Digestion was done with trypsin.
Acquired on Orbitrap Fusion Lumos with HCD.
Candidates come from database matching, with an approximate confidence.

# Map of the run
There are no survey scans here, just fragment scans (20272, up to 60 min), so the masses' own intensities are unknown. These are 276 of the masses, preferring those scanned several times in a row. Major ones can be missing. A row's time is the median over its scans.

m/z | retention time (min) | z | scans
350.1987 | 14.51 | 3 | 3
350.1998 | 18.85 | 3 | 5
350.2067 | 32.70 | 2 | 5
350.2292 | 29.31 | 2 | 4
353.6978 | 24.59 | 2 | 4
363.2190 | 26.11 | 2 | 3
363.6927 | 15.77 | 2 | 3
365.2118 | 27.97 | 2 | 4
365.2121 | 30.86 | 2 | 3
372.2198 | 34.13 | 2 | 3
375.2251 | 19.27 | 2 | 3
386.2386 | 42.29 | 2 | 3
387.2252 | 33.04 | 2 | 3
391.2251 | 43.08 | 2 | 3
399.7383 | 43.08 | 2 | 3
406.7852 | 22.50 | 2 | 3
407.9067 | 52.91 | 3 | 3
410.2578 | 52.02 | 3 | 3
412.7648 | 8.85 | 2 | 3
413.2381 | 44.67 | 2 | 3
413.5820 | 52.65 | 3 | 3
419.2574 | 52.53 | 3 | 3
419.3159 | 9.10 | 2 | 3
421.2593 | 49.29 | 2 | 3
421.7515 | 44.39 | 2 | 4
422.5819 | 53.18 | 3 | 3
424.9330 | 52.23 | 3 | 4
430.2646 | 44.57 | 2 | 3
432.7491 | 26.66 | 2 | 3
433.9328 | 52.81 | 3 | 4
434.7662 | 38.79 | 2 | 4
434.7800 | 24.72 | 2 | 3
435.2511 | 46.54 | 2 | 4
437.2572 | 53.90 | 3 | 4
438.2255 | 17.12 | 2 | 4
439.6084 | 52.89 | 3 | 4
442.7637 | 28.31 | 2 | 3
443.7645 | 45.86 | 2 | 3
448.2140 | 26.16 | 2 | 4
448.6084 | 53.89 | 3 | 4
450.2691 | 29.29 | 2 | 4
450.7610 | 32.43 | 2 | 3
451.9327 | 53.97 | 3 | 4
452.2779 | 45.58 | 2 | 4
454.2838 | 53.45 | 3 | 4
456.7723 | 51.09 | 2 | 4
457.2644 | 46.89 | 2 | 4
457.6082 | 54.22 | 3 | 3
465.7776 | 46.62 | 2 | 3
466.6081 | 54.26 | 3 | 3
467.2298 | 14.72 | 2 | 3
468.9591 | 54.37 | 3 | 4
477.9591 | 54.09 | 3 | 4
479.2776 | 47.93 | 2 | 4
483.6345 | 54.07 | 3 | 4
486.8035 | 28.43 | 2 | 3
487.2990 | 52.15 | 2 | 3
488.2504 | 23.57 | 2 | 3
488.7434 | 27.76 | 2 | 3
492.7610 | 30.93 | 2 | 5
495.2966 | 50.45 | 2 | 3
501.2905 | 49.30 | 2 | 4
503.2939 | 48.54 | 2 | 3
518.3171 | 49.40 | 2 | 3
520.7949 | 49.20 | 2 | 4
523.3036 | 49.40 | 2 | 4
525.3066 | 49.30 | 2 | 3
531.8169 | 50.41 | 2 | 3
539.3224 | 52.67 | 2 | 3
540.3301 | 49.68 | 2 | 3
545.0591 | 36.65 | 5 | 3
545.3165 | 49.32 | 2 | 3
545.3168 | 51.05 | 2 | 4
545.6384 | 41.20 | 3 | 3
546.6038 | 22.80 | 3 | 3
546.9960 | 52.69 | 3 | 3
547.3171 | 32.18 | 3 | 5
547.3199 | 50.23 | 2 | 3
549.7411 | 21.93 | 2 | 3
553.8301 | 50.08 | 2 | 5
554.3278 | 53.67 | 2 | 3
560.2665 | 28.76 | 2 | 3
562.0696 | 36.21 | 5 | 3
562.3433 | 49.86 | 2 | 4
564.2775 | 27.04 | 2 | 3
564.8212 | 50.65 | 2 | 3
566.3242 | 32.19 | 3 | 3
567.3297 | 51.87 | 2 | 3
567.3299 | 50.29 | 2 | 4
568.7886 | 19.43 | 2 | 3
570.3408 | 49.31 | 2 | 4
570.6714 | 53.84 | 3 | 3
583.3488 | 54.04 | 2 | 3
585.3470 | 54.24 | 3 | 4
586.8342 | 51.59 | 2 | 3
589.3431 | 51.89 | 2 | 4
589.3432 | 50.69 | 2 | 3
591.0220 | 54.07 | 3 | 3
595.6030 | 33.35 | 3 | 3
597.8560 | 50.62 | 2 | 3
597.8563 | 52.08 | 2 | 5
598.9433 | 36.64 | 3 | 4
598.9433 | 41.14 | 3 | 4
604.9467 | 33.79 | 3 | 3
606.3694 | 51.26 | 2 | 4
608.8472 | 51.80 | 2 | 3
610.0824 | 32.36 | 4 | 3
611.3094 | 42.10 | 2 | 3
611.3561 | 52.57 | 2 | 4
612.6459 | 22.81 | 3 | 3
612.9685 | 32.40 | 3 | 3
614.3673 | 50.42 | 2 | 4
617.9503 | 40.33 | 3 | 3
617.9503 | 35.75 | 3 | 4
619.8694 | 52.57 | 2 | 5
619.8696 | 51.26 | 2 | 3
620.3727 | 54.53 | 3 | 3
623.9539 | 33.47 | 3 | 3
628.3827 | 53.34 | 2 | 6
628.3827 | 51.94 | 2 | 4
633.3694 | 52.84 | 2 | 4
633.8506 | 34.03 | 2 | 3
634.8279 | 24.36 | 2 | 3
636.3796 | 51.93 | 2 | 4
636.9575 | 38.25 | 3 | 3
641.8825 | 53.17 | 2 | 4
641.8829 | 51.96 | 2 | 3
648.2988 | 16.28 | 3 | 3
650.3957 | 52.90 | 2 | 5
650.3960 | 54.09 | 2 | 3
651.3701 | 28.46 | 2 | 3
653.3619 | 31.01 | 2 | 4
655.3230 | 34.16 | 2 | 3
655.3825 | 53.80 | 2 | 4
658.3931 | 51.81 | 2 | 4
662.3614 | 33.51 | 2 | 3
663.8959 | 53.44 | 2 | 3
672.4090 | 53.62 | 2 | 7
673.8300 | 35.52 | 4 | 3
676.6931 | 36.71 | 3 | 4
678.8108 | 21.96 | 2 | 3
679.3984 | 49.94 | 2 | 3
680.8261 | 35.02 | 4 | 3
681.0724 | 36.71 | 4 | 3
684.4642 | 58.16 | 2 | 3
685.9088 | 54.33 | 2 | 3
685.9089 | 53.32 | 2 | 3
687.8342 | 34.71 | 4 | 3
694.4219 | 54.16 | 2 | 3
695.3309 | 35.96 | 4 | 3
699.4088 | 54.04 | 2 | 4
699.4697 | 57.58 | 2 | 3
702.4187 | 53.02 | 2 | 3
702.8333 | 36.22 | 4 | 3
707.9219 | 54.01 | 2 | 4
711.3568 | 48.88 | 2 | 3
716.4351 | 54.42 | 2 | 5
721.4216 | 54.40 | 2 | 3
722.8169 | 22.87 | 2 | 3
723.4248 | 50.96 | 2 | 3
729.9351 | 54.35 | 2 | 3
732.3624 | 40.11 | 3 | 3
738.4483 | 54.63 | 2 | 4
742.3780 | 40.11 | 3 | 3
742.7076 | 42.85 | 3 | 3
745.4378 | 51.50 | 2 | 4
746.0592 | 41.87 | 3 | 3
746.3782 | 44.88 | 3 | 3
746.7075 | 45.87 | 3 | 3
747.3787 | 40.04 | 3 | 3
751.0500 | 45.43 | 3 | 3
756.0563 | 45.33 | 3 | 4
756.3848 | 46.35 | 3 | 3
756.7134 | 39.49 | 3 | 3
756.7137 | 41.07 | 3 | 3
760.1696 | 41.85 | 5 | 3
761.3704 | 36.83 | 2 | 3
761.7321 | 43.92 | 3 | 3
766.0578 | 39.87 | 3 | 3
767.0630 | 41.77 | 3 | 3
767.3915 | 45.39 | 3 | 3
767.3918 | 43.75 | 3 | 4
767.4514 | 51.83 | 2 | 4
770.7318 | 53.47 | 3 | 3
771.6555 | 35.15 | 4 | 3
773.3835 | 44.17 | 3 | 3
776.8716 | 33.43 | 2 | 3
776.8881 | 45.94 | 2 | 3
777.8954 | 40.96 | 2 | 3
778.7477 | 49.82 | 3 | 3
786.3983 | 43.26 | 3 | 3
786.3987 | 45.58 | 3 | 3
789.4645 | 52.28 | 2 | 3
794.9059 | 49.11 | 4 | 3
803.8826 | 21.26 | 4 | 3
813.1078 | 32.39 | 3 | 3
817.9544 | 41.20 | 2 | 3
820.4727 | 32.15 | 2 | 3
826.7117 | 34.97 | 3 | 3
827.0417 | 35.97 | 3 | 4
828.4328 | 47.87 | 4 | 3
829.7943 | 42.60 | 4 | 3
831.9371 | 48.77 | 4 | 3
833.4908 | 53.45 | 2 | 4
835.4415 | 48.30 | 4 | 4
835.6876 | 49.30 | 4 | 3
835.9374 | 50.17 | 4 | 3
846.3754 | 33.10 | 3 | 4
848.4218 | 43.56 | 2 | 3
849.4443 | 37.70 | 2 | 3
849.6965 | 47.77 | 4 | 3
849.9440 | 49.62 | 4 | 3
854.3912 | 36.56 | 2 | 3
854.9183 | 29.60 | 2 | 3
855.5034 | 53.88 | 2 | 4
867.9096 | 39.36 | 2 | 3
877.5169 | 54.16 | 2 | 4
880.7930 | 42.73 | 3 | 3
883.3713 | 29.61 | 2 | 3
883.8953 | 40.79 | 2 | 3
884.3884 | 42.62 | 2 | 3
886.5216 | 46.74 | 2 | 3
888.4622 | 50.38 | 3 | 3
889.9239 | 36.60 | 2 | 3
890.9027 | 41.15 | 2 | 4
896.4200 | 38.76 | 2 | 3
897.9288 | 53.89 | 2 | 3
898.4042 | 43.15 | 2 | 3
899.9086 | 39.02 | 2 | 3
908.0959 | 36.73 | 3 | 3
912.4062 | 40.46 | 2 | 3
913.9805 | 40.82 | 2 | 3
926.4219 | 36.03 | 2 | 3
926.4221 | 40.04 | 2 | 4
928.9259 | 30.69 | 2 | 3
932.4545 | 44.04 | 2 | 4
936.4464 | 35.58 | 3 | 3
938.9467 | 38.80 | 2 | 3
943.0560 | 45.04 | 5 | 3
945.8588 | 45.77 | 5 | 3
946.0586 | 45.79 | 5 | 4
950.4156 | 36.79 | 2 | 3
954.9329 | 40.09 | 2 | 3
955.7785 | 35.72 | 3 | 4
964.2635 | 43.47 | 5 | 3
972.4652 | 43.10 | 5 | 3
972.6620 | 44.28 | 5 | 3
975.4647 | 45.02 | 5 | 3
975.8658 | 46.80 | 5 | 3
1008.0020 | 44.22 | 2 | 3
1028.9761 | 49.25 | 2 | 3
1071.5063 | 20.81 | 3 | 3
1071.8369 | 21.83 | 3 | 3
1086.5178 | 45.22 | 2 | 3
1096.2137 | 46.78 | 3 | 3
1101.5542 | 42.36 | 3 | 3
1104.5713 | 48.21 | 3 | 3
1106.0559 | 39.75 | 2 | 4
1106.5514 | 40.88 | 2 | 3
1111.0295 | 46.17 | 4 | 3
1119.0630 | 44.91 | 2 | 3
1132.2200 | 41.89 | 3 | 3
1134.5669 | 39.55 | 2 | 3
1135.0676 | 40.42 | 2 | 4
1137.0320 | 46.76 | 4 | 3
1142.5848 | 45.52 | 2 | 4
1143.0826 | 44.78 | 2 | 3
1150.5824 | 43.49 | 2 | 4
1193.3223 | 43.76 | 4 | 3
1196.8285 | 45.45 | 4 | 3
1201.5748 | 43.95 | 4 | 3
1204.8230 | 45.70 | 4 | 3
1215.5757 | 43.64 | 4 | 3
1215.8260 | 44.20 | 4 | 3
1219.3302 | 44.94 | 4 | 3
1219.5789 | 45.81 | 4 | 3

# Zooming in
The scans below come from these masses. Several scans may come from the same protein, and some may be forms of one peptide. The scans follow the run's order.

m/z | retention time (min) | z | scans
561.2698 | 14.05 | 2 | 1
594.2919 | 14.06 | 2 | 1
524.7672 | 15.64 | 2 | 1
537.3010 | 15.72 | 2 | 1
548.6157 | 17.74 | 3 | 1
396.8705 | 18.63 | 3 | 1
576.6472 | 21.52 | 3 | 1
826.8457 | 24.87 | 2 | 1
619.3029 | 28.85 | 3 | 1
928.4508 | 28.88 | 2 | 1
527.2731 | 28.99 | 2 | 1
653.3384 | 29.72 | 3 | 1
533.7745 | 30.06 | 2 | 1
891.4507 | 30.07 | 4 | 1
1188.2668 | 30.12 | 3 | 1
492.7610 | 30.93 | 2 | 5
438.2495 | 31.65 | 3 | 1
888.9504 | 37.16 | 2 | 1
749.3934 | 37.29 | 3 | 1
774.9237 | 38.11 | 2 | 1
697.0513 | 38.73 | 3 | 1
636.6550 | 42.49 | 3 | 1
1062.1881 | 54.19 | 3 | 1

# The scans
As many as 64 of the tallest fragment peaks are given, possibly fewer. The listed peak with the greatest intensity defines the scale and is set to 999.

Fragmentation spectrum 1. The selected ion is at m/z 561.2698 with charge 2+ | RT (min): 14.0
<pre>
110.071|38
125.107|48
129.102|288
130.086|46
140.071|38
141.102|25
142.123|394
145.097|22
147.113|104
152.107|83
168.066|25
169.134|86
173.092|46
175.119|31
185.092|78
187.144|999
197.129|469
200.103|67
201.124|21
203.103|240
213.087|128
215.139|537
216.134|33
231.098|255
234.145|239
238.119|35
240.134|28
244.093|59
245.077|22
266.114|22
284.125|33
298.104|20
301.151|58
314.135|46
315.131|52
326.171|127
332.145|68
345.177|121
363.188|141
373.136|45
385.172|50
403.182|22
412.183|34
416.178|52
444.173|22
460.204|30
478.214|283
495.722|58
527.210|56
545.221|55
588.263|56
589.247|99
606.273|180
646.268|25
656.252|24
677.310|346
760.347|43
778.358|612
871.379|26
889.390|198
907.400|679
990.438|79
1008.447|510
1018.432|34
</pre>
Peptide call: ITETAQDESK (very high, 99%)
Identified fragments: 129.10 (y1-H2O), 130.09 (y1-NH3), 145.10 (int. TA-CO), 147.11 (y1), 173.09 (int. TA), 187.14 (a2), 197.13 (b2-H2O), 200.10 (int. AQ), 203.10 (int. TE-CO), 213.09 (int. TE-H2O), 215.14 (b2), 216.13 (y2-H2O), 231.10 (int. TE), 234.15 (y2), 244.09 (int. QD), 245.08 (int. DE), 301.15 (int. TAQ), 314.14 (int. TET-H2O), 315.13 (int. AQD), 326.17 (b3-H2O), 332.15 (int. TET), 345.18 (y3-H2O), 363.19 (y3), 373.14 (int. QDE), 403.18 (int. TETA), 416.18 (int. TAQD), 444.17 (int. AQDE), 460.20 (y4-H2O), 478.21 (y4), 495.72 (y9-H2O(2+)), 588.26 (y5-H2O), 589.25 (y5-NH3), 606.27 (y5), 677.31 (y6), 760.35 (y7-H2O), 778.36 (y7), 889.39 (y8-H2O), 907.40 (y8), 990.44 (y9-H2O), 1008.45 (y9)

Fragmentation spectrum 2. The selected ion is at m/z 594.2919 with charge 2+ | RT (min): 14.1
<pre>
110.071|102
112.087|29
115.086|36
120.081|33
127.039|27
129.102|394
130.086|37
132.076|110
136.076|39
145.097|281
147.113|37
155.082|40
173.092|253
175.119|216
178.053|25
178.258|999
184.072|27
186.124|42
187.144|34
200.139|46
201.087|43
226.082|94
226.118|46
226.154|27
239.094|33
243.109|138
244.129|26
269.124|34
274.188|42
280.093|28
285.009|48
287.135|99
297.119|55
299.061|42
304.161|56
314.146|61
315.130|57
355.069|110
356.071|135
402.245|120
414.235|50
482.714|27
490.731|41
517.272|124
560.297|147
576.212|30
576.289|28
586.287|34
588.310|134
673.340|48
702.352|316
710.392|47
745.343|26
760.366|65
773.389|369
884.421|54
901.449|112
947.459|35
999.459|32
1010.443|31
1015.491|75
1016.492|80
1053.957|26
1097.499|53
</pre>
Peptide call: TANQANADQVR (very high, 99%)
Identified fragments: 112.09 (imm(R-NH3)), 145.10 (a2), 155.08 (b2-H2O), 173.09 (b2), 175.12 (y1), 269.12 (b3-H2O), 274.19 (y2), 287.14 (b3), 314.15 (int. ANQ), 315.13 (int. ADQ), 402.25 (y3), 517.27 (y4), 588.31 (y5), 702.35 (y6), 773.39 (y7), 884.42 (y8-NH3), 901.45 (y8), 1015.49 (y9), 1016.49 (y9 isotope)

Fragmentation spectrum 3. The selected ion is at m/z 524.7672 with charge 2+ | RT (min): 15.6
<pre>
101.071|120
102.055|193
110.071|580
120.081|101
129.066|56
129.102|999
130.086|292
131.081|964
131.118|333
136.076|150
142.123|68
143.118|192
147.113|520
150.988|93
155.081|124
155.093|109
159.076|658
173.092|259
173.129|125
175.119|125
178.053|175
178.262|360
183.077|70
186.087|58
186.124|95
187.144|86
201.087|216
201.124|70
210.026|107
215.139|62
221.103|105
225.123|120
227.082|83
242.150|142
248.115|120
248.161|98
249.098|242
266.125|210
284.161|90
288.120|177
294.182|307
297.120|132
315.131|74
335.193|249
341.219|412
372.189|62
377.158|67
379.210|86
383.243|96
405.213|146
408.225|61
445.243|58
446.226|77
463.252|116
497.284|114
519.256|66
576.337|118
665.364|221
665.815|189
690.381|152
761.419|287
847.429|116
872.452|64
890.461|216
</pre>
Peptide call: SAEANLQSTK (very high, 99%)
Identified fragments: 101.07 (imm(Q)), 102.06 (imm(E)), 129.10 (y1-H2O), 130.09 (y1-NH3), 131.08 (a2), 147.11 (y1), 159.08 (b2), 248.16 (y2), 288.12 (b3), 297.12 (int. EAN-H2O), 315.13 (int. EAN), 335.19 (y3), 445.24 (y4-H2O), 446.23 (y4-NH3), 463.25 (y4), 576.34 (y5), 690.38 (y6), 761.42 (y7), 872.45 (y8-H2O), 890.46 (y8)

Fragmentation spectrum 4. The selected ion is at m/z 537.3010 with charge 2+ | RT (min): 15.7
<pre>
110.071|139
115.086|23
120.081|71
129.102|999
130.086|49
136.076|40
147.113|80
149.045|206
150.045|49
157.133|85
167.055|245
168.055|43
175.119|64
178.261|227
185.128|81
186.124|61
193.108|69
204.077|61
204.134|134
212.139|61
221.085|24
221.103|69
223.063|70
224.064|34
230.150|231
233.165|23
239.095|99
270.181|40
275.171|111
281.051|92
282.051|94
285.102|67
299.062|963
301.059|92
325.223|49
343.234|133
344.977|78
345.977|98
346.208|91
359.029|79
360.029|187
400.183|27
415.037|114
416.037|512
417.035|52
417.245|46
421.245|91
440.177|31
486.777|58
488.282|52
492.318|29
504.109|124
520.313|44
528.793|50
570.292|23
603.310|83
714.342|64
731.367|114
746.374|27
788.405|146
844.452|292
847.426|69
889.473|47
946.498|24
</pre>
Peptide call: TKLQDAAAAGK (very high, 99%)
Identified fragments: 129.10 (y1-H2O), 130.09 (y1-NH3), 147.11 (y1), 186.12 (y2-H2O), 204.13 (y2), 212.14 (b2-H2O), 230.15 (b2), 275.17 (y3), 325.22 (b3-H2O), 343.23 (b3), 346.21 (y4), 417.25 (y5), 486.78 (y10(2+)), 488.28 (y6), 528.79 (precursor-NH3(2+)), 603.31 (y7), 714.34 (y8-NH3), 731.37 (y8), 844.45 (y9)

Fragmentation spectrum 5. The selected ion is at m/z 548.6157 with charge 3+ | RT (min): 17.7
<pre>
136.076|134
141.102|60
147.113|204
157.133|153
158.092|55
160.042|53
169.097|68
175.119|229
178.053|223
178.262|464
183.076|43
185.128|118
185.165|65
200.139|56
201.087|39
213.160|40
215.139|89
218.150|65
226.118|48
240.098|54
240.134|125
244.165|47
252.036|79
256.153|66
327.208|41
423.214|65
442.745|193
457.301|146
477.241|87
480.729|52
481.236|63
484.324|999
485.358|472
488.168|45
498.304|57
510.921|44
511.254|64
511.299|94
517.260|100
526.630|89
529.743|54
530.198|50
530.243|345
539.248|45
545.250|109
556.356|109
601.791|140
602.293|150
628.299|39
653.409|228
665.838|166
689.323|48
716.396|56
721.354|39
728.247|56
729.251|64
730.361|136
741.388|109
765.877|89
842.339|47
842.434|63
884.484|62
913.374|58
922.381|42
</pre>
Peptide call: LAEKIEDRPDNSTR (very high, 99%)
Identified fragments: 157.13 (a2), 158.09 (y1-NH3), 175.12 (y1), 185.13 (b2), 423.21 (y7(2+)), 477.24 (y4), 480.73 (y8(2+)), 510.92 (y13(3+)), 511.25 (y13(3+) isotope), 545.25 (y9(2+)), 601.79 (y10(2+)), 602.29 (y10(2+) isotope), 665.84 (y11(2+)), 689.32 (y6), 721.35 (y12-H2O(2+)), 730.36 (y12(2+)), 765.88 (y13(2+))

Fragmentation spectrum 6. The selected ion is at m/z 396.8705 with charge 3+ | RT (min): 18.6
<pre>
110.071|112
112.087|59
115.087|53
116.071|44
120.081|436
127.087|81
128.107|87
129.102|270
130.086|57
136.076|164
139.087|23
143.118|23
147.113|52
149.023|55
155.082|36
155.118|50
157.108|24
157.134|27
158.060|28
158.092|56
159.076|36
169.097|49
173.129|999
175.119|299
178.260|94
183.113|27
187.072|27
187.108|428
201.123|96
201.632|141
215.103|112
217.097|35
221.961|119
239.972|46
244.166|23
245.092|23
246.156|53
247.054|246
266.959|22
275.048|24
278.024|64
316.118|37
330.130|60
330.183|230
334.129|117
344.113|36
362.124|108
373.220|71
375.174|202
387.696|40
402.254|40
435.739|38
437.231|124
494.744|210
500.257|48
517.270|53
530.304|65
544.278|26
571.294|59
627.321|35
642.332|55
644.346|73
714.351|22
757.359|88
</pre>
Peptide call: TVDVDAADRAR (very high, 99%)
Identified fragments: 112.09 (imm(R-NH3)), 157.11 (y1-H2O), 158.09 (y1-NH3), 173.13 (a2), 175.12 (y1), 183.11 (b2-H2O), 201.12 (b2), 201.63 (y3(2+)), 246.16 (y2), 330.13 (int. DVD), 330.18 (y6(2+)), 387.70 (y7(2+)), 402.25 (y3), 437.23 (y8(2+)), 494.74 (y9(2+)), 500.26 (y4-NH3), 544.28 (y10(2+)), 571.29 (y5-NH3), 642.33 (y6-NH3), 757.36 (y7-NH3)

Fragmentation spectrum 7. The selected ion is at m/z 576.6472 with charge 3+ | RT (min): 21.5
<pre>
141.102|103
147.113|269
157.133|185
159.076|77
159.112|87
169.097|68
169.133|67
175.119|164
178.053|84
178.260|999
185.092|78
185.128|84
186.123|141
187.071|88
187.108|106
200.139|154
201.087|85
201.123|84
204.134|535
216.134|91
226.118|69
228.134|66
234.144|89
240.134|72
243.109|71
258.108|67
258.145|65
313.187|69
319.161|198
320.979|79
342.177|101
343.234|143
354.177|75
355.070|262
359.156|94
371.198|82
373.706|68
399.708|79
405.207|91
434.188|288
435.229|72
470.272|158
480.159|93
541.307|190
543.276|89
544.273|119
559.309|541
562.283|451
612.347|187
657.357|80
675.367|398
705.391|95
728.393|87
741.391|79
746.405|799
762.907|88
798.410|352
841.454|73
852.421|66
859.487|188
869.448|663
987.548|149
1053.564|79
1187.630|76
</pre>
Peptide call: KAGNVAAEGAIAIKDDGK (very high, 99%)
Identified fragments: 147.11 (y1), 157.13 (int. AI-CO), 159.08 (int. EG-CO), 185.13 (int. AI), 186.12 (y2-H2O), 187.07 (int. EG), 187.11 (y2-NH3), 200.14 (b2), 201.09 (int. AE), 204.13 (y2), 240.13 (b3-NH3), 243.11 (int. AGN), 258.11 (int. AEG), 313.19 (int. GAIA), 319.16 (y3), 342.18 (int. AGNV), 354.18 (b4-NH3), 359.16 (int. KDD), 373.71 (y7(2+)), 399.71 (b9(2+)), 434.19 (y4), 435.23 (b10(2+)), 470.27 (b5), 541.31 (b6), 544.27 (y5-H2O), 562.28 (y5), 612.35 (b7), 657.36 (y6-H2O), 675.37 (y6), 705.39 (b15(2+)), 728.39 (y7-H2O), 741.39 (b8), 746.41 (y7), 762.91 (b16(2+)), 798.41 (b9), 841.45 (a10), 852.42 (b10-NH3), 859.49 (y8), 869.45 (b10), 987.55 (y10), 1053.56 (b12), 1187.63 (y12)

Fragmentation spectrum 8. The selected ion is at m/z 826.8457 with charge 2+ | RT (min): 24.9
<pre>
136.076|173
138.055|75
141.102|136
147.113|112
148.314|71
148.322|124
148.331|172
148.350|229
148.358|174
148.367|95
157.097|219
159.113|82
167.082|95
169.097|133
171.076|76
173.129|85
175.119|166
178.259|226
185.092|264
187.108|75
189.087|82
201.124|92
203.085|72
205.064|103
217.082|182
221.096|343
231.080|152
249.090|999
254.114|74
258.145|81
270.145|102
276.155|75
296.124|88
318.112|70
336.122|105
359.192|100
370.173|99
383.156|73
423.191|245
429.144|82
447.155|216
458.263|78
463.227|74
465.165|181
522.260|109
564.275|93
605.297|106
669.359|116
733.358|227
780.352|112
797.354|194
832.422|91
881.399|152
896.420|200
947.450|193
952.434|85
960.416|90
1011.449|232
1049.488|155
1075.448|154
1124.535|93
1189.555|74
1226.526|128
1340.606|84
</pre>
Peptide call: M(ox)TSEIDYGAMVM(diox)EK (low, 45%) / M(ox)TSEIDYGAM(diox)VMEK (low, 45%)
The peaks do not settle the modification site.
Identified fragments (top candidate): 136.08 (imm(Y)), 147.11 (y1), 185.09 (b2-CH4SO), 221.10 (a2), 231.08 (b2-H2O), 249.09 (b2), 258.15 (y2-H2O), 276.16 (y2), 318.11 (b3-H2O), 336.12 (b3), 447.16 (b4-H2O), 465.17 (b4), 797.35 (y7), 960.42 (y8), 1075.45 (y9)

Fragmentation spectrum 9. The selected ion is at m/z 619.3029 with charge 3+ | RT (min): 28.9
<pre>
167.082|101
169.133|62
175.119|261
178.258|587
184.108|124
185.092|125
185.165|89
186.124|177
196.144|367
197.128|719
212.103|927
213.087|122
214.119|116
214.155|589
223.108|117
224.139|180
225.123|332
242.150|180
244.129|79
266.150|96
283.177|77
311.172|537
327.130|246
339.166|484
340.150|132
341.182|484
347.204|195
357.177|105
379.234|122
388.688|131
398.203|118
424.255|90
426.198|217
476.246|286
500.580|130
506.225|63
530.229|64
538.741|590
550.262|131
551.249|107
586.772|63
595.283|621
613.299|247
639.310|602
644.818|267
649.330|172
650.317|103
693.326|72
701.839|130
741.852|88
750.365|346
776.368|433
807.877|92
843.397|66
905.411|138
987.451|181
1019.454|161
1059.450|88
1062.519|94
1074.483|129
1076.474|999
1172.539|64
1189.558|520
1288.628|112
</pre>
Peptide call: QLDPNVIGNEHYETAR (very high, 99%)
Identified fragments: 175.12 (y1), 184.11 (int. PN-CO), 185.09 (int. DP-CO), 186.12 (int. NV-CO), 212.10 (int. PN), 213.09 (int. DP), 214.12 (int. NV), 214.16 (a2), 224.14 (b2-H2O), 225.12 (b2-NH3), 242.15 (b2), 311.17 (int. PNV), 327.13 (int. DPN), 339.17 (b3-H2O), 340.15 (b3-NH3), 347.20 (y3), 357.18 (b3), 388.69 (y6(2+)), 424.26 (int. PNVI), 426.20 (int. DPNV), 476.25 (y4), 500.58 (y13(3+)), 530.23 (y9-NH3(2+)), 538.74 (y9(2+)), 550.26 (b5-H2O), 551.25 (b5-NH3), 586.77 (y10-NH3(2+)), 595.28 (y10(2+)), 613.30 (precursor-H2O(3+)), 639.31 (y5), 644.82 (y11(2+)), 649.33 (b6-H2O), 650.32 (b6-NH3), 693.33 (y12-NH3(2+)), 701.84 (y12(2+)), 741.85 (y13-NH3(2+)), 750.37 (y13(2+)), 776.37 (y6), 807.88 (y14(2+)), 905.41 (y7), 1019.45 (y8), 1059.45 (y9-NH3), 1062.52 (b10-H2O), 1076.47 (y9), 1172.54 (y10-NH3), 1189.56 (y10), 1288.63 (y11)

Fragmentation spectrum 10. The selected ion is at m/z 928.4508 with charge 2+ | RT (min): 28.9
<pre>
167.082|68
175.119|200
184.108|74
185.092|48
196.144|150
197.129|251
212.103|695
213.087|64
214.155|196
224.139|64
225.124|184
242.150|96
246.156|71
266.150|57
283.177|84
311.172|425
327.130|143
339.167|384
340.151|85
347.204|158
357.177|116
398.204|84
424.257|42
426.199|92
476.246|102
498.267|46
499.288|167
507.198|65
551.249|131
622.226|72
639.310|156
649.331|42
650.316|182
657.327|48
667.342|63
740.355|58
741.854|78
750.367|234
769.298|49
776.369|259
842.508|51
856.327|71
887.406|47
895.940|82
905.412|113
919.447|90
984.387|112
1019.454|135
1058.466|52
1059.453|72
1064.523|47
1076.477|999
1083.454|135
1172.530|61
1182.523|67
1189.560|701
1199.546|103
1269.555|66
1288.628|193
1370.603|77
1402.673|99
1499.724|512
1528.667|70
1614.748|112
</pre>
Same neutral mass as scan 9, at another charge and at about the same time. Shared peaks include scan 9's y5, y6, y7, y8, y9, y10, y11 and y13(2+).
Peptide call: QLDPNVIGNEHYETAR (very high, 99%)
Identified fragments: 175.12 (y1), 184.11 (int. PN-CO), 185.09 (int. DP-CO), 212.10 (int. PN), 213.09 (int. DP), 214.16 (a2), 224.14 (b2-H2O), 225.12 (b2-NH3), 242.15 (b2), 246.16 (y2), 311.17 (int. PNV), 327.13 (int. DPN), 339.17 (b3-H2O), 340.15 (b3-NH3), 347.20 (y3), 357.18 (b3), 424.26 (int. PNVI), 426.20 (int. DPNV), 476.25 (y4), 551.25 (b5-NH3), 639.31 (y5), 649.33 (b6-H2O), 650.32 (b6-NH3), 667.34 (b6), 741.85 (y13-NH3(2+)), 750.37 (y13(2+)), 776.37 (y6), 887.41 (y7-H2O), 905.41 (y7), 919.45 (precursor-H2O(2+)), 1019.45 (y8), 1058.47 (y9-H2O), 1059.45 (y9-NH3), 1076.48 (y9), 1172.53 (y10-NH3), 1189.56 (y10), 1288.63 (y11), 1402.67 (y12), 1499.72 (y13), 1614.75 (y14)

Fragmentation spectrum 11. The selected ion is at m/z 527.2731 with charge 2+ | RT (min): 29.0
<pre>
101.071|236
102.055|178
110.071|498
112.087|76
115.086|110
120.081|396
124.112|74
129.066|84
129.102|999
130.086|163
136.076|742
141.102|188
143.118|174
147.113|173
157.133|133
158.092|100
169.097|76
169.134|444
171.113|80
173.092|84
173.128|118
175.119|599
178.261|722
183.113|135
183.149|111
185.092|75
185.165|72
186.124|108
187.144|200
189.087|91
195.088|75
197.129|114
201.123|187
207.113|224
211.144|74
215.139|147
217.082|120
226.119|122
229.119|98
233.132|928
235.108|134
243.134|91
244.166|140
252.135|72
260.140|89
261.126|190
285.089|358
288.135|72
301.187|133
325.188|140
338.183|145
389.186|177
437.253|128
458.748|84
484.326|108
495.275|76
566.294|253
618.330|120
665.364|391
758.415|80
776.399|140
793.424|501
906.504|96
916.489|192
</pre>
Peptide call: M(ox)LQVEVYR (very high, 99%)
Identified fragments: 101.07 (imm(Q)), 102.06 (imm(E)), 112.09 (imm(R-NH3)), 136.08 (imm(Y)), 158.09 (y1-NH3), 175.12 (y1), 197.13 (b2-CH4SO), 233.13 (a2), 261.13 (b2), 325.19 (b3-CH4SO), 338.18 (y2), 389.19 (b3), 437.25 (y3), 495.28 (precursor-CH4SO(2+)), 566.29 (y4), 665.36 (y5), 776.40 (y6-NH3), 793.42 (y6), 906.50 (y7)

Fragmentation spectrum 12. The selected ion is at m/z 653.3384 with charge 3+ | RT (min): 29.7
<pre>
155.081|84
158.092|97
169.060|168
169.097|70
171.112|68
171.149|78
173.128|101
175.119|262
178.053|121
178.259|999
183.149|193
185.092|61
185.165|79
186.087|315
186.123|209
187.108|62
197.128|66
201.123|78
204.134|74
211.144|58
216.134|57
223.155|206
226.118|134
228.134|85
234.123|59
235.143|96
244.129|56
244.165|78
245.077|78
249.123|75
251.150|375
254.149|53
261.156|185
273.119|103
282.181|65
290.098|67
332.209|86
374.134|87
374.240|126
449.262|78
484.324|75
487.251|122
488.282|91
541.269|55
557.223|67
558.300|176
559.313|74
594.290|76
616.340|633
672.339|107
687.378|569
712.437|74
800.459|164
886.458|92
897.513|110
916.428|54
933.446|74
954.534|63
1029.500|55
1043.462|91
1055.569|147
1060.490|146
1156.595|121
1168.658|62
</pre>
Peptide call: ANSSDVKVDSGPLAGANLGGK with an M+1 precursor (very high, 99%)
Identified fragments: 155.08 (int. GP), 158.09 (a2), 169.06 (b2-NH3), 171.11 (int. LG), 183.15 (int. PL-CO), 186.09 (b2), 186.12 (y2-H2O), 187.11 (y2-NH3), 204.13 (y2), 211.14 (int. PL), 228.13 (int. NL), 244.13 (y3-NH3), 261.16 (y3), 273.12 (b3), 282.18 (int. PLA), 290.10 (int. SSD), 374.24 (y4), 449.26 (y10(2+)), 488.28 (y5), 557.22 (b6-NH3), 559.31 (y6), 616.34 (y7), 687.38 (y8), 800.46 (y9), 886.46 (y19(2+)), 897.51 (y10), 916.43 (b9), 954.53 (y11), 1043.46 (b11-NH3), 1060.49 (b11), 1156.60 (y13)

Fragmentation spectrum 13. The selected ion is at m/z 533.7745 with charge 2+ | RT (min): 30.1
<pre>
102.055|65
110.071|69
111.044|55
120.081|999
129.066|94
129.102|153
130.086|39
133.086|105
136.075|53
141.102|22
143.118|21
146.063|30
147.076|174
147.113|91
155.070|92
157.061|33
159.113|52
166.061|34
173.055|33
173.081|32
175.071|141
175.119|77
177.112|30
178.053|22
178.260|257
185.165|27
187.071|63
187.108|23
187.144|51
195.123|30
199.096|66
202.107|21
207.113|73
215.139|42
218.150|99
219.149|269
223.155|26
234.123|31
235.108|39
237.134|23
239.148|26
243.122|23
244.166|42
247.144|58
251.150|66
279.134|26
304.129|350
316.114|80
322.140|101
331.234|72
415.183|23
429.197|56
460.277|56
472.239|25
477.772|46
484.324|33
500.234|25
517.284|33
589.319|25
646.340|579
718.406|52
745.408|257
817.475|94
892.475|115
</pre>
Peptide call: SSFVGEELAK (very high, 99%)
Identified fragments: 102.06 (imm(E)), 120.08 (imm(F)), 129.10 (y1-H2O), 130.09 (y1-NH3), 147.08 (a2), 147.11 (y1), 157.06 (b2-H2O), 175.07 (b2), 187.07 (int. GE), 207.11 (int. SF-CO), 218.15 (y2), 219.15 (int. FV-CO), 235.11 (int. SF), 247.14 (int. FV), 304.13 (b3-H2O), 316.11 (int. GEE), 322.14 (b3), 331.23 (y3), 415.18 (int. VGEE), 429.20 (int. GEEL), 460.28 (y4), 589.32 (y5), 646.34 (y6), 745.41 (y7), 892.48 (y8)

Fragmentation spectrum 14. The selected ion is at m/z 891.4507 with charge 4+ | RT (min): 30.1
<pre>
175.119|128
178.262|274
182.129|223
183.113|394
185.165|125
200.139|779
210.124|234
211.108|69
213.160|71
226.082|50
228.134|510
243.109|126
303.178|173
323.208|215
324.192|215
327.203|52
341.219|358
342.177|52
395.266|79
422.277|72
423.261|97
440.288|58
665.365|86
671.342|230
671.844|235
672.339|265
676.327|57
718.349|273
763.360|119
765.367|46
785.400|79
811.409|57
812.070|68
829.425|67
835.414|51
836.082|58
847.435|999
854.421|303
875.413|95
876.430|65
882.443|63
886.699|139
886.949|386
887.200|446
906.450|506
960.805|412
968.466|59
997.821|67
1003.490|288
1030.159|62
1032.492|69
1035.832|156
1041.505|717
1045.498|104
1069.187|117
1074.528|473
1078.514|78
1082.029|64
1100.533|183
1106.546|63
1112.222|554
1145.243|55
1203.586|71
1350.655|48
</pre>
Peptide call: QVLVNQYGVGANRVQSVGYGESRPVADNATEAGR with an M+1 precursor (very high, 98%)
Identified fragments: 175.12 (y1), 185.17 (int. VL-CO), 200.14 (a2), 210.12 (b2-H2O), 211.11 (b2-NH3), 213.16 (int. VL), 228.13 (b2), 243.11 (int. NQ), 303.18 (y3), 323.21 (b3-H2O), 324.19 (b3-NH3), 327.20 (int. LVN), 341.22 (b3), 342.18 (int. VNQ), 422.28 (b4-H2O), 423.26 (b4-NH3), 440.29 (b4), 665.37 (b6-NH3), 672.34 (y13(2+)), 718.35 (y7), 765.37 (y15(2+)), 835.41 (y24(3+)), 854.42 (y25(3+)), 875.41 (y17(2+)), 886.70 (precursor-H2O(4+)), 886.95 (precursor-NH3(4+)), 887.20 (precursor-NH3(4+) isotope), 906.45 (y27(3+)), 960.81 (y28(3+)), 968.47 (y19(2+)), 1003.49 (y10), 1032.49 (y20(2+)), 1041.51 (y30(3+)), 1074.53 (y31(3+)), 1082.03 (y21(2+)), 1100.53 (y11), 1112.22 (y32(3+)), 1145.24 (y33(3+)), 1350.66 (y27-NH3(2+))

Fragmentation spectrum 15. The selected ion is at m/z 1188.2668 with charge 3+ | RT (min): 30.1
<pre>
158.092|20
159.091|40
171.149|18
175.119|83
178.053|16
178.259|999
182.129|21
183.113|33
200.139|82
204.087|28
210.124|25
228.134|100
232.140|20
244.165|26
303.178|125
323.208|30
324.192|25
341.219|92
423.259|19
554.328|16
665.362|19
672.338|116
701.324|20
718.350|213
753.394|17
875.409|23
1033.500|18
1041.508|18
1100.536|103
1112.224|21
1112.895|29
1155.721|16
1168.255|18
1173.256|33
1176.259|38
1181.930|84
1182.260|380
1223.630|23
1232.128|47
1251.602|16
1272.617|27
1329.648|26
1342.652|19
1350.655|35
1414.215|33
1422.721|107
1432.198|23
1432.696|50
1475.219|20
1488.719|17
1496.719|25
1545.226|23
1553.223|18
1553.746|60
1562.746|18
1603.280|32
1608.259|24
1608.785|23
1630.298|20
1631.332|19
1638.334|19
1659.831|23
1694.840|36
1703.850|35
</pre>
Peptide call: QVLVNQYGVGANRVQSVGYGESRPVADNATEAGR with an M+1 precursor (high, 90%)
Identified fragments: 158.09 (y1-NH3), 175.12 (y1), 200.14 (a2), 210.12 (b2-H2O), 228.13 (b2), 232.14 (y2), 303.18 (y3), 323.21 (b3-H2O), 324.19 (b3-NH3), 341.22 (b3), 423.26 (b4-NH3), 554.33 (b5), 665.36 (b6-NH3), 672.34 (y13(2+)), 701.32 (y7-NH3), 718.35 (y7), 875.41 (y17(2+)), 1100.54 (y11), 1112.22 (y32(3+)), 1181.93 (precursor-H2O(3+)), 1182.26 (precursor-NH3(3+)), 1272.62 (y25-NH3(2+)), 1350.66 (y27-NH3(2+)), 1414.22 (b27-NH3(2+)), 1422.72 (b27(2+)), 1432.20 (y28-NH3(2+)), 1432.70 (y28-NH3(2+) isotope), 1553.22 (y30-NH3(2+)), 1630.30 (b31(2+))

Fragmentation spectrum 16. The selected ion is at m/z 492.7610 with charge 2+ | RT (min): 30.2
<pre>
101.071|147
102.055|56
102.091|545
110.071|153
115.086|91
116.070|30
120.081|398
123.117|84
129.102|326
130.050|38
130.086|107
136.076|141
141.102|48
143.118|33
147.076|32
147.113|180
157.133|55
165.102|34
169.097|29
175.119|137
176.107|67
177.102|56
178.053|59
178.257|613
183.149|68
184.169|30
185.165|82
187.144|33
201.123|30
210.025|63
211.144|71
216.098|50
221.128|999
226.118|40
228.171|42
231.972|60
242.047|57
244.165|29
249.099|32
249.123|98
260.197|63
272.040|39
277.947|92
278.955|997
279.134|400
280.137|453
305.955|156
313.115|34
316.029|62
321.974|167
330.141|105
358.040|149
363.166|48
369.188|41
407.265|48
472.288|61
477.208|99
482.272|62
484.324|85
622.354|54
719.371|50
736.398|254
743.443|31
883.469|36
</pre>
Peptide call: TFNSQFIK (very high, 99%)
Identified fragments: 101.07 (imm(Q)), 120.08 (imm(F)), 129.10 (y1-H2O), 130.09 (y1-NH3), 147.11 (y1), 221.13 (a2), 249.12 (b2), 260.20 (y2), 330.14 (int. NSQ), 363.17 (b3), 407.27 (y3), 477.21 (int. FNSQ), 622.35 (y5), 719.37 (y6-NH3), 736.40 (y6), 883.47 (y7)

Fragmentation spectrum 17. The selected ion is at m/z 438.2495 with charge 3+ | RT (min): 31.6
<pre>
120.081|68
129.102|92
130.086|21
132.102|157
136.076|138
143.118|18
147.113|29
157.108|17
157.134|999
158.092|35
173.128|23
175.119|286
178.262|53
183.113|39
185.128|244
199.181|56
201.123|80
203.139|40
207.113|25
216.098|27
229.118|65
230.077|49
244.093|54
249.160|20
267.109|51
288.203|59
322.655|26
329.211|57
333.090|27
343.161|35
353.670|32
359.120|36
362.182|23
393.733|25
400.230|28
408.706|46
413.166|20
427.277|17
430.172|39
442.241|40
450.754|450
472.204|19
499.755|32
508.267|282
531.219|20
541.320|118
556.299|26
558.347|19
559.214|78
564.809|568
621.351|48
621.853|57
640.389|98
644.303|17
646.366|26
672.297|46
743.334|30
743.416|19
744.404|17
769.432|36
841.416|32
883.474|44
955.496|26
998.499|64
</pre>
Peptide call: ALLDNEVNRLR (very high, 99%)
Identified fragments: 157.11 (y1-H2O), 157.13 (a2), 158.09 (y1-NH3), 175.12 (y1), 185.13 (b2), 201.12 (int. LD-CO), 216.10 (int. NE-CO), 229.12 (int. LD), 230.08 (int. DN), 244.09 (int. NE), 288.20 (y2), 329.21 (y5(2+)), 343.16 (int. LDN), 359.12 (int. DNE), 393.73 (y6(2+)), 427.28 (y3-NH3), 442.24 (y7-NH3(2+)), 450.75 (y7(2+)), 472.20 (int. LDNE), 499.76 (y8-NH3(2+)), 508.27 (y8(2+)), 541.32 (y4-NH3), 556.30 (y9-NH3(2+)), 558.35 (y4), 564.81 (y9(2+)), 621.35 (y10(2+)), 621.85 (y10(2+) isotope), 640.39 (y5-NH3), 769.43 (y6-NH3), 883.47 (y7-NH3), 998.50 (y8-NH3)

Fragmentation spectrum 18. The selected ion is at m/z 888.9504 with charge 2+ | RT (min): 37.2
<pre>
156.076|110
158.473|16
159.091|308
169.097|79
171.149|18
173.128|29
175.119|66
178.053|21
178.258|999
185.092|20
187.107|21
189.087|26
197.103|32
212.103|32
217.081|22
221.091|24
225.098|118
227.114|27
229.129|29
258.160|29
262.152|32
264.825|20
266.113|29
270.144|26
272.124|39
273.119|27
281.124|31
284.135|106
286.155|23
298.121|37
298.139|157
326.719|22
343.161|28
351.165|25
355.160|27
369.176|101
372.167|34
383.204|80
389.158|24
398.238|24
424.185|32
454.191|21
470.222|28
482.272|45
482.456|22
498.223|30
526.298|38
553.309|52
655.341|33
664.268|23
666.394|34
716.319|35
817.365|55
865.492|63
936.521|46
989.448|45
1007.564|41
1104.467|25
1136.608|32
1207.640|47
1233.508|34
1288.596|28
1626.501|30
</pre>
Peptide call: ASNPAEAEAAAQIAVVGAH (very high, 99%)
Identified fragments: 156.08 (y1), 227.11 (y2), 273.12 (b3), 284.14 (y3), 383.20 (y4), 424.19 (b5-NH3), 482.27 (y5), 553.31 (y6), 666.39 (y7), 865.49 (y9), 936.52 (y10), 1007.56 (y11), 1136.61 (y12), 1207.64 (y13)

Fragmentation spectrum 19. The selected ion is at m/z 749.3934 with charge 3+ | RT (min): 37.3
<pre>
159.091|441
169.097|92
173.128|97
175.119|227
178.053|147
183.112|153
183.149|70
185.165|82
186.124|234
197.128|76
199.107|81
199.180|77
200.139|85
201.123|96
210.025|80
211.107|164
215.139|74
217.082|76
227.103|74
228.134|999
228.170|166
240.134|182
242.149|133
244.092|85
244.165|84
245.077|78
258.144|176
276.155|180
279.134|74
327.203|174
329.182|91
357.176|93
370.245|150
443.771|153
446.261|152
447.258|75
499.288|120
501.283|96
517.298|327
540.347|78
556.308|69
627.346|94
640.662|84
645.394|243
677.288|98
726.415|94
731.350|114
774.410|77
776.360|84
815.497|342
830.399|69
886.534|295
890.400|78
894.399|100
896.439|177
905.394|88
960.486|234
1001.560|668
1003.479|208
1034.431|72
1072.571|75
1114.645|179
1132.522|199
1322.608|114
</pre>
Peptide call: INVKGDFNDEIDAGLKAGIEK (very high, 99%)
Identified fragments: 186.12 (int. KG), 200.14 (a2), 211.11 (b2-NH3), 217.08 (int. DE-CO), 228.13 (b2), 228.17 (int. VK), 242.15 (int. AGL), 244.09 (int. DAG), 245.08 (int. DE), 258.14 (y2-H2O), 276.16 (y2), 327.20 (b3), 357.18 (int. IDAG), 370.25 (int. AGLK), 443.77 (y9(2+)), 446.26 (y4), 499.29 (y5-H2O), 501.28 (y10(2+)), 517.30 (y5), 627.35 (b6), 640.66 (y18(3+)), 645.39 (y6), 774.41 (b7), 815.50 (y8), 886.53 (y9), 896.44 (y17(2+)), 960.49 (y18(2+)), 1001.56 (y10), 1003.48 (b9), 1114.65 (y11), 1132.52 (b10)

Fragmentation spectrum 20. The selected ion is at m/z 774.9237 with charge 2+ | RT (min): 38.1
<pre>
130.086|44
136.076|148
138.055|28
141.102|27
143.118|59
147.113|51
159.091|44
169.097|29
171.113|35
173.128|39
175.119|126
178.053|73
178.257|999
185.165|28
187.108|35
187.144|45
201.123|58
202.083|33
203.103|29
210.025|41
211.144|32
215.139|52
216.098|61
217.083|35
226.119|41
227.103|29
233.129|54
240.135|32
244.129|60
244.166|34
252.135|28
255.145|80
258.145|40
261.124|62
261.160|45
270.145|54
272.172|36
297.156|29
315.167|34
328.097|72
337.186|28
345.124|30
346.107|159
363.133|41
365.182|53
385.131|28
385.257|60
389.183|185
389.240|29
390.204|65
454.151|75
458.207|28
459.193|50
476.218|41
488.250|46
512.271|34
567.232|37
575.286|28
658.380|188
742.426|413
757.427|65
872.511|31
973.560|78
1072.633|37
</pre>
Peptide call: QSM(ox)LVTTIPATLEK with an M+1 precursor (very high, 99%)
Identified fragments: 130.09 (y1-NH3), 147.11 (y1), 216.10 (b2), 258.15 (y2-H2O), 345.12 (b3-H2O), 346.11 (b3-NH3), 363.13 (b3), 389.24 (y3), 458.21 (b4-H2O), 459.19 (b4-NH3), 476.22 (b4), 575.29 (b5), 658.38 (y6), 742.43 (precursor-CH4SO(2+)), 872.51 (y8), 973.56 (y9), 1072.63 (y10)

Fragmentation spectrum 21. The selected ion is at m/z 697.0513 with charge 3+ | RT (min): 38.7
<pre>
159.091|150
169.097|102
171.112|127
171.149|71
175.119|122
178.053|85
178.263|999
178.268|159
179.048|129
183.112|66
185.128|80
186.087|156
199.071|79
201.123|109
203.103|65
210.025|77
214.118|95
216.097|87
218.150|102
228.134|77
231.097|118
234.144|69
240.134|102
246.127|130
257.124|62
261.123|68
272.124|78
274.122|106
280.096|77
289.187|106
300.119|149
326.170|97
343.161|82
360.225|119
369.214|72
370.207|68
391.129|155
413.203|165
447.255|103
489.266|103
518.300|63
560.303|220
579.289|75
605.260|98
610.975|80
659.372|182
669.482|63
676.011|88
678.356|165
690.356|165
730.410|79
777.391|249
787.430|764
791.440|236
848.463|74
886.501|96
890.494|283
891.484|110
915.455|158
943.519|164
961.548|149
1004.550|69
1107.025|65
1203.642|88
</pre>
Peptide call: IGGDVHVLVAGQGVGAVAEAAAK (very high, 99%)
Identified fragments: 171.11 (b2), 201.12 (y2-NH3), 214.12 (int. GVG), 218.15 (y2), 228.13 (b3), 257.12 (int. AGQ), 272.12 (int. GDV), 289.19 (y3), 343.16 (b4), 360.23 (y4), 489.27 (y5), 560.30 (y6), 579.29 (b6), 659.37 (y7), 678.36 (b7), 730.41 (y8), 787.43 (y9), 791.44 (b8), 886.50 (y10), 943.52 (y11), 961.55 (b10), 1203.64 (b13)

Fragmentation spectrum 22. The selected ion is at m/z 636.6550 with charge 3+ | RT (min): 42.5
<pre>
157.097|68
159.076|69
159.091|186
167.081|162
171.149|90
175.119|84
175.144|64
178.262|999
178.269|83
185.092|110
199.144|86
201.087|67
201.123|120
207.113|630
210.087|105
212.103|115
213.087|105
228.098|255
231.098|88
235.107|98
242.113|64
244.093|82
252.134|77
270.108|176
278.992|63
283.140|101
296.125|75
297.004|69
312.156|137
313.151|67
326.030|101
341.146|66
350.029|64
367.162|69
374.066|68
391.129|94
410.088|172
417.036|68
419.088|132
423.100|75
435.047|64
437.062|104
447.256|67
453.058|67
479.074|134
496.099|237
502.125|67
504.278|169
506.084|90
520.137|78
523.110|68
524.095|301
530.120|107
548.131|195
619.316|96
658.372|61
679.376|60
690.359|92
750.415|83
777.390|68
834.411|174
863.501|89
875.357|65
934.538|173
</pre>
Peptide call: SFDQDPANVALADAFKAK (high, 90%)
Identified fragments: 201.12 (y2-NH3), 207.11 (a2), 235.11 (b2), 658.37 (y13(2+)), 679.38 (y6), 750.42 (y7), 863.50 (y8), 875.36 (b8), 934.54 (y9)

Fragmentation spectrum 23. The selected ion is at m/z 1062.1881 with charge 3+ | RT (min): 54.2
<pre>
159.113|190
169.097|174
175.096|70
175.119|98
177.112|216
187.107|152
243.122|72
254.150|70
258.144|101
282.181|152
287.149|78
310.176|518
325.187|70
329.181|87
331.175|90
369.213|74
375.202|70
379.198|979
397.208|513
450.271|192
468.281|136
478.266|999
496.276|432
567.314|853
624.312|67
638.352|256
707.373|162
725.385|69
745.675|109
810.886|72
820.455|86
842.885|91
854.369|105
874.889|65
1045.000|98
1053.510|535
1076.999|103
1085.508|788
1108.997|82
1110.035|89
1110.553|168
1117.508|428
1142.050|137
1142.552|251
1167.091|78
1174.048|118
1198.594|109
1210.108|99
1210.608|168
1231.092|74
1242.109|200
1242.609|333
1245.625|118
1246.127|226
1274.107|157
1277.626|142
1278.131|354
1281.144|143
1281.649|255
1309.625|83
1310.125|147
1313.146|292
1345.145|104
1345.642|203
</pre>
Peptide call: (pyro)-QVVSVAASLIPFLEHDDANRALM(ox)GSNM(ox)QR (high, 90%)
Identified fragments: 159.11 (int. VS-CO), 169.10 (int. VS-H2O), 175.12 (y1), 187.11 (int. VS), 258.14 (int. SVA), 282.18 (a3), 310.18 (b3), 329.18 (int. SVAA), 369.21 (a4), 379.20 (b4-H2O), 397.21 (b4), 468.28 (a5), 478.27 (b5-H2O), 496.28 (b5), 567.31 (b6), 624.31 (int. PFLEH), 638.35 (b7), 707.37 (b8-H2O), 725.39 (b8), 820.46 (b9-H2O), 1085.51 (y19-CH4SO(2+)), 1109.00 (y19-NH3(2+)), 1117.51 (y19(2+)), 1142.05 (y20-CH4SO(2+)), 1142.55 (y20-CH4SO(2+) isotope), 1174.05 (y20(2+)), 1242.11 (y22-CH4SO(2+)), 1242.61 (y22-CH4SO(2+) isotope), 1274.11 (y22(2+)), 1313.15 (y24-CH4SO(2+)), 1345.15 (y24(2+)), 1345.64 (y24(2+) isotope)

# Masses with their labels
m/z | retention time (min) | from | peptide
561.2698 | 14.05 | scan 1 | ITETAQDESK
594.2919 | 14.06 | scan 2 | TANQANADQVR
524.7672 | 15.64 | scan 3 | SAEANLQSTK
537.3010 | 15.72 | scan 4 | TKLQDAAAAGK
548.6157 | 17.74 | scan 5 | LAEKIEDRPDNSTR
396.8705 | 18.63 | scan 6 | TVDVDAADRAR
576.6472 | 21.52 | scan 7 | KAGNVAAEGAIAIKDDGK
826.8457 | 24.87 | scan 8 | M(ox)TSEIDYGAMVM(diox)EK (site uncertain)
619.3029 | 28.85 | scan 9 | QLDPNVIGNEHYETAR
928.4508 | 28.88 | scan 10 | QLDPNVIGNEHYETAR
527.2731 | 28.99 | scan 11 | M(ox)LQVEVYR
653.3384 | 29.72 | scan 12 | ANSSDVKVDSGPLAGANLGGK with an M+1 precursor
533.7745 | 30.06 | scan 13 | SSFVGEELAK
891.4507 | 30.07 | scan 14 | QVLVNQYGVGANRVQSVGYGESRPVADNATEAGR with an M+1 precursor
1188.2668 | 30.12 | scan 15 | QVLVNQYGVGANRVQSVGYGESRPVADNATEAGR with an M+1 precursor
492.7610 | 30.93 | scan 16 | TFNSQFIK
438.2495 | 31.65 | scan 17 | ALLDNEVNRLR
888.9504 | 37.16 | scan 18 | ASNPAEAEAAAQIAVVGAH
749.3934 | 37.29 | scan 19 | INVKGDFNDEIDAGLKAGIEK
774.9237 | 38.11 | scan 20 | QSM(ox)LVTTIPATLEK with an M+1 precursor
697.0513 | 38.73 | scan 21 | IGGDVHVLVAGQGVGAVAEAAAK
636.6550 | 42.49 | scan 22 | SFDQDPANVALADAFKAK
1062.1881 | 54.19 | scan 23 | (pyro)-QVVSVAASLIPFLEHDDANRALM(ox)GSNM(ox)QR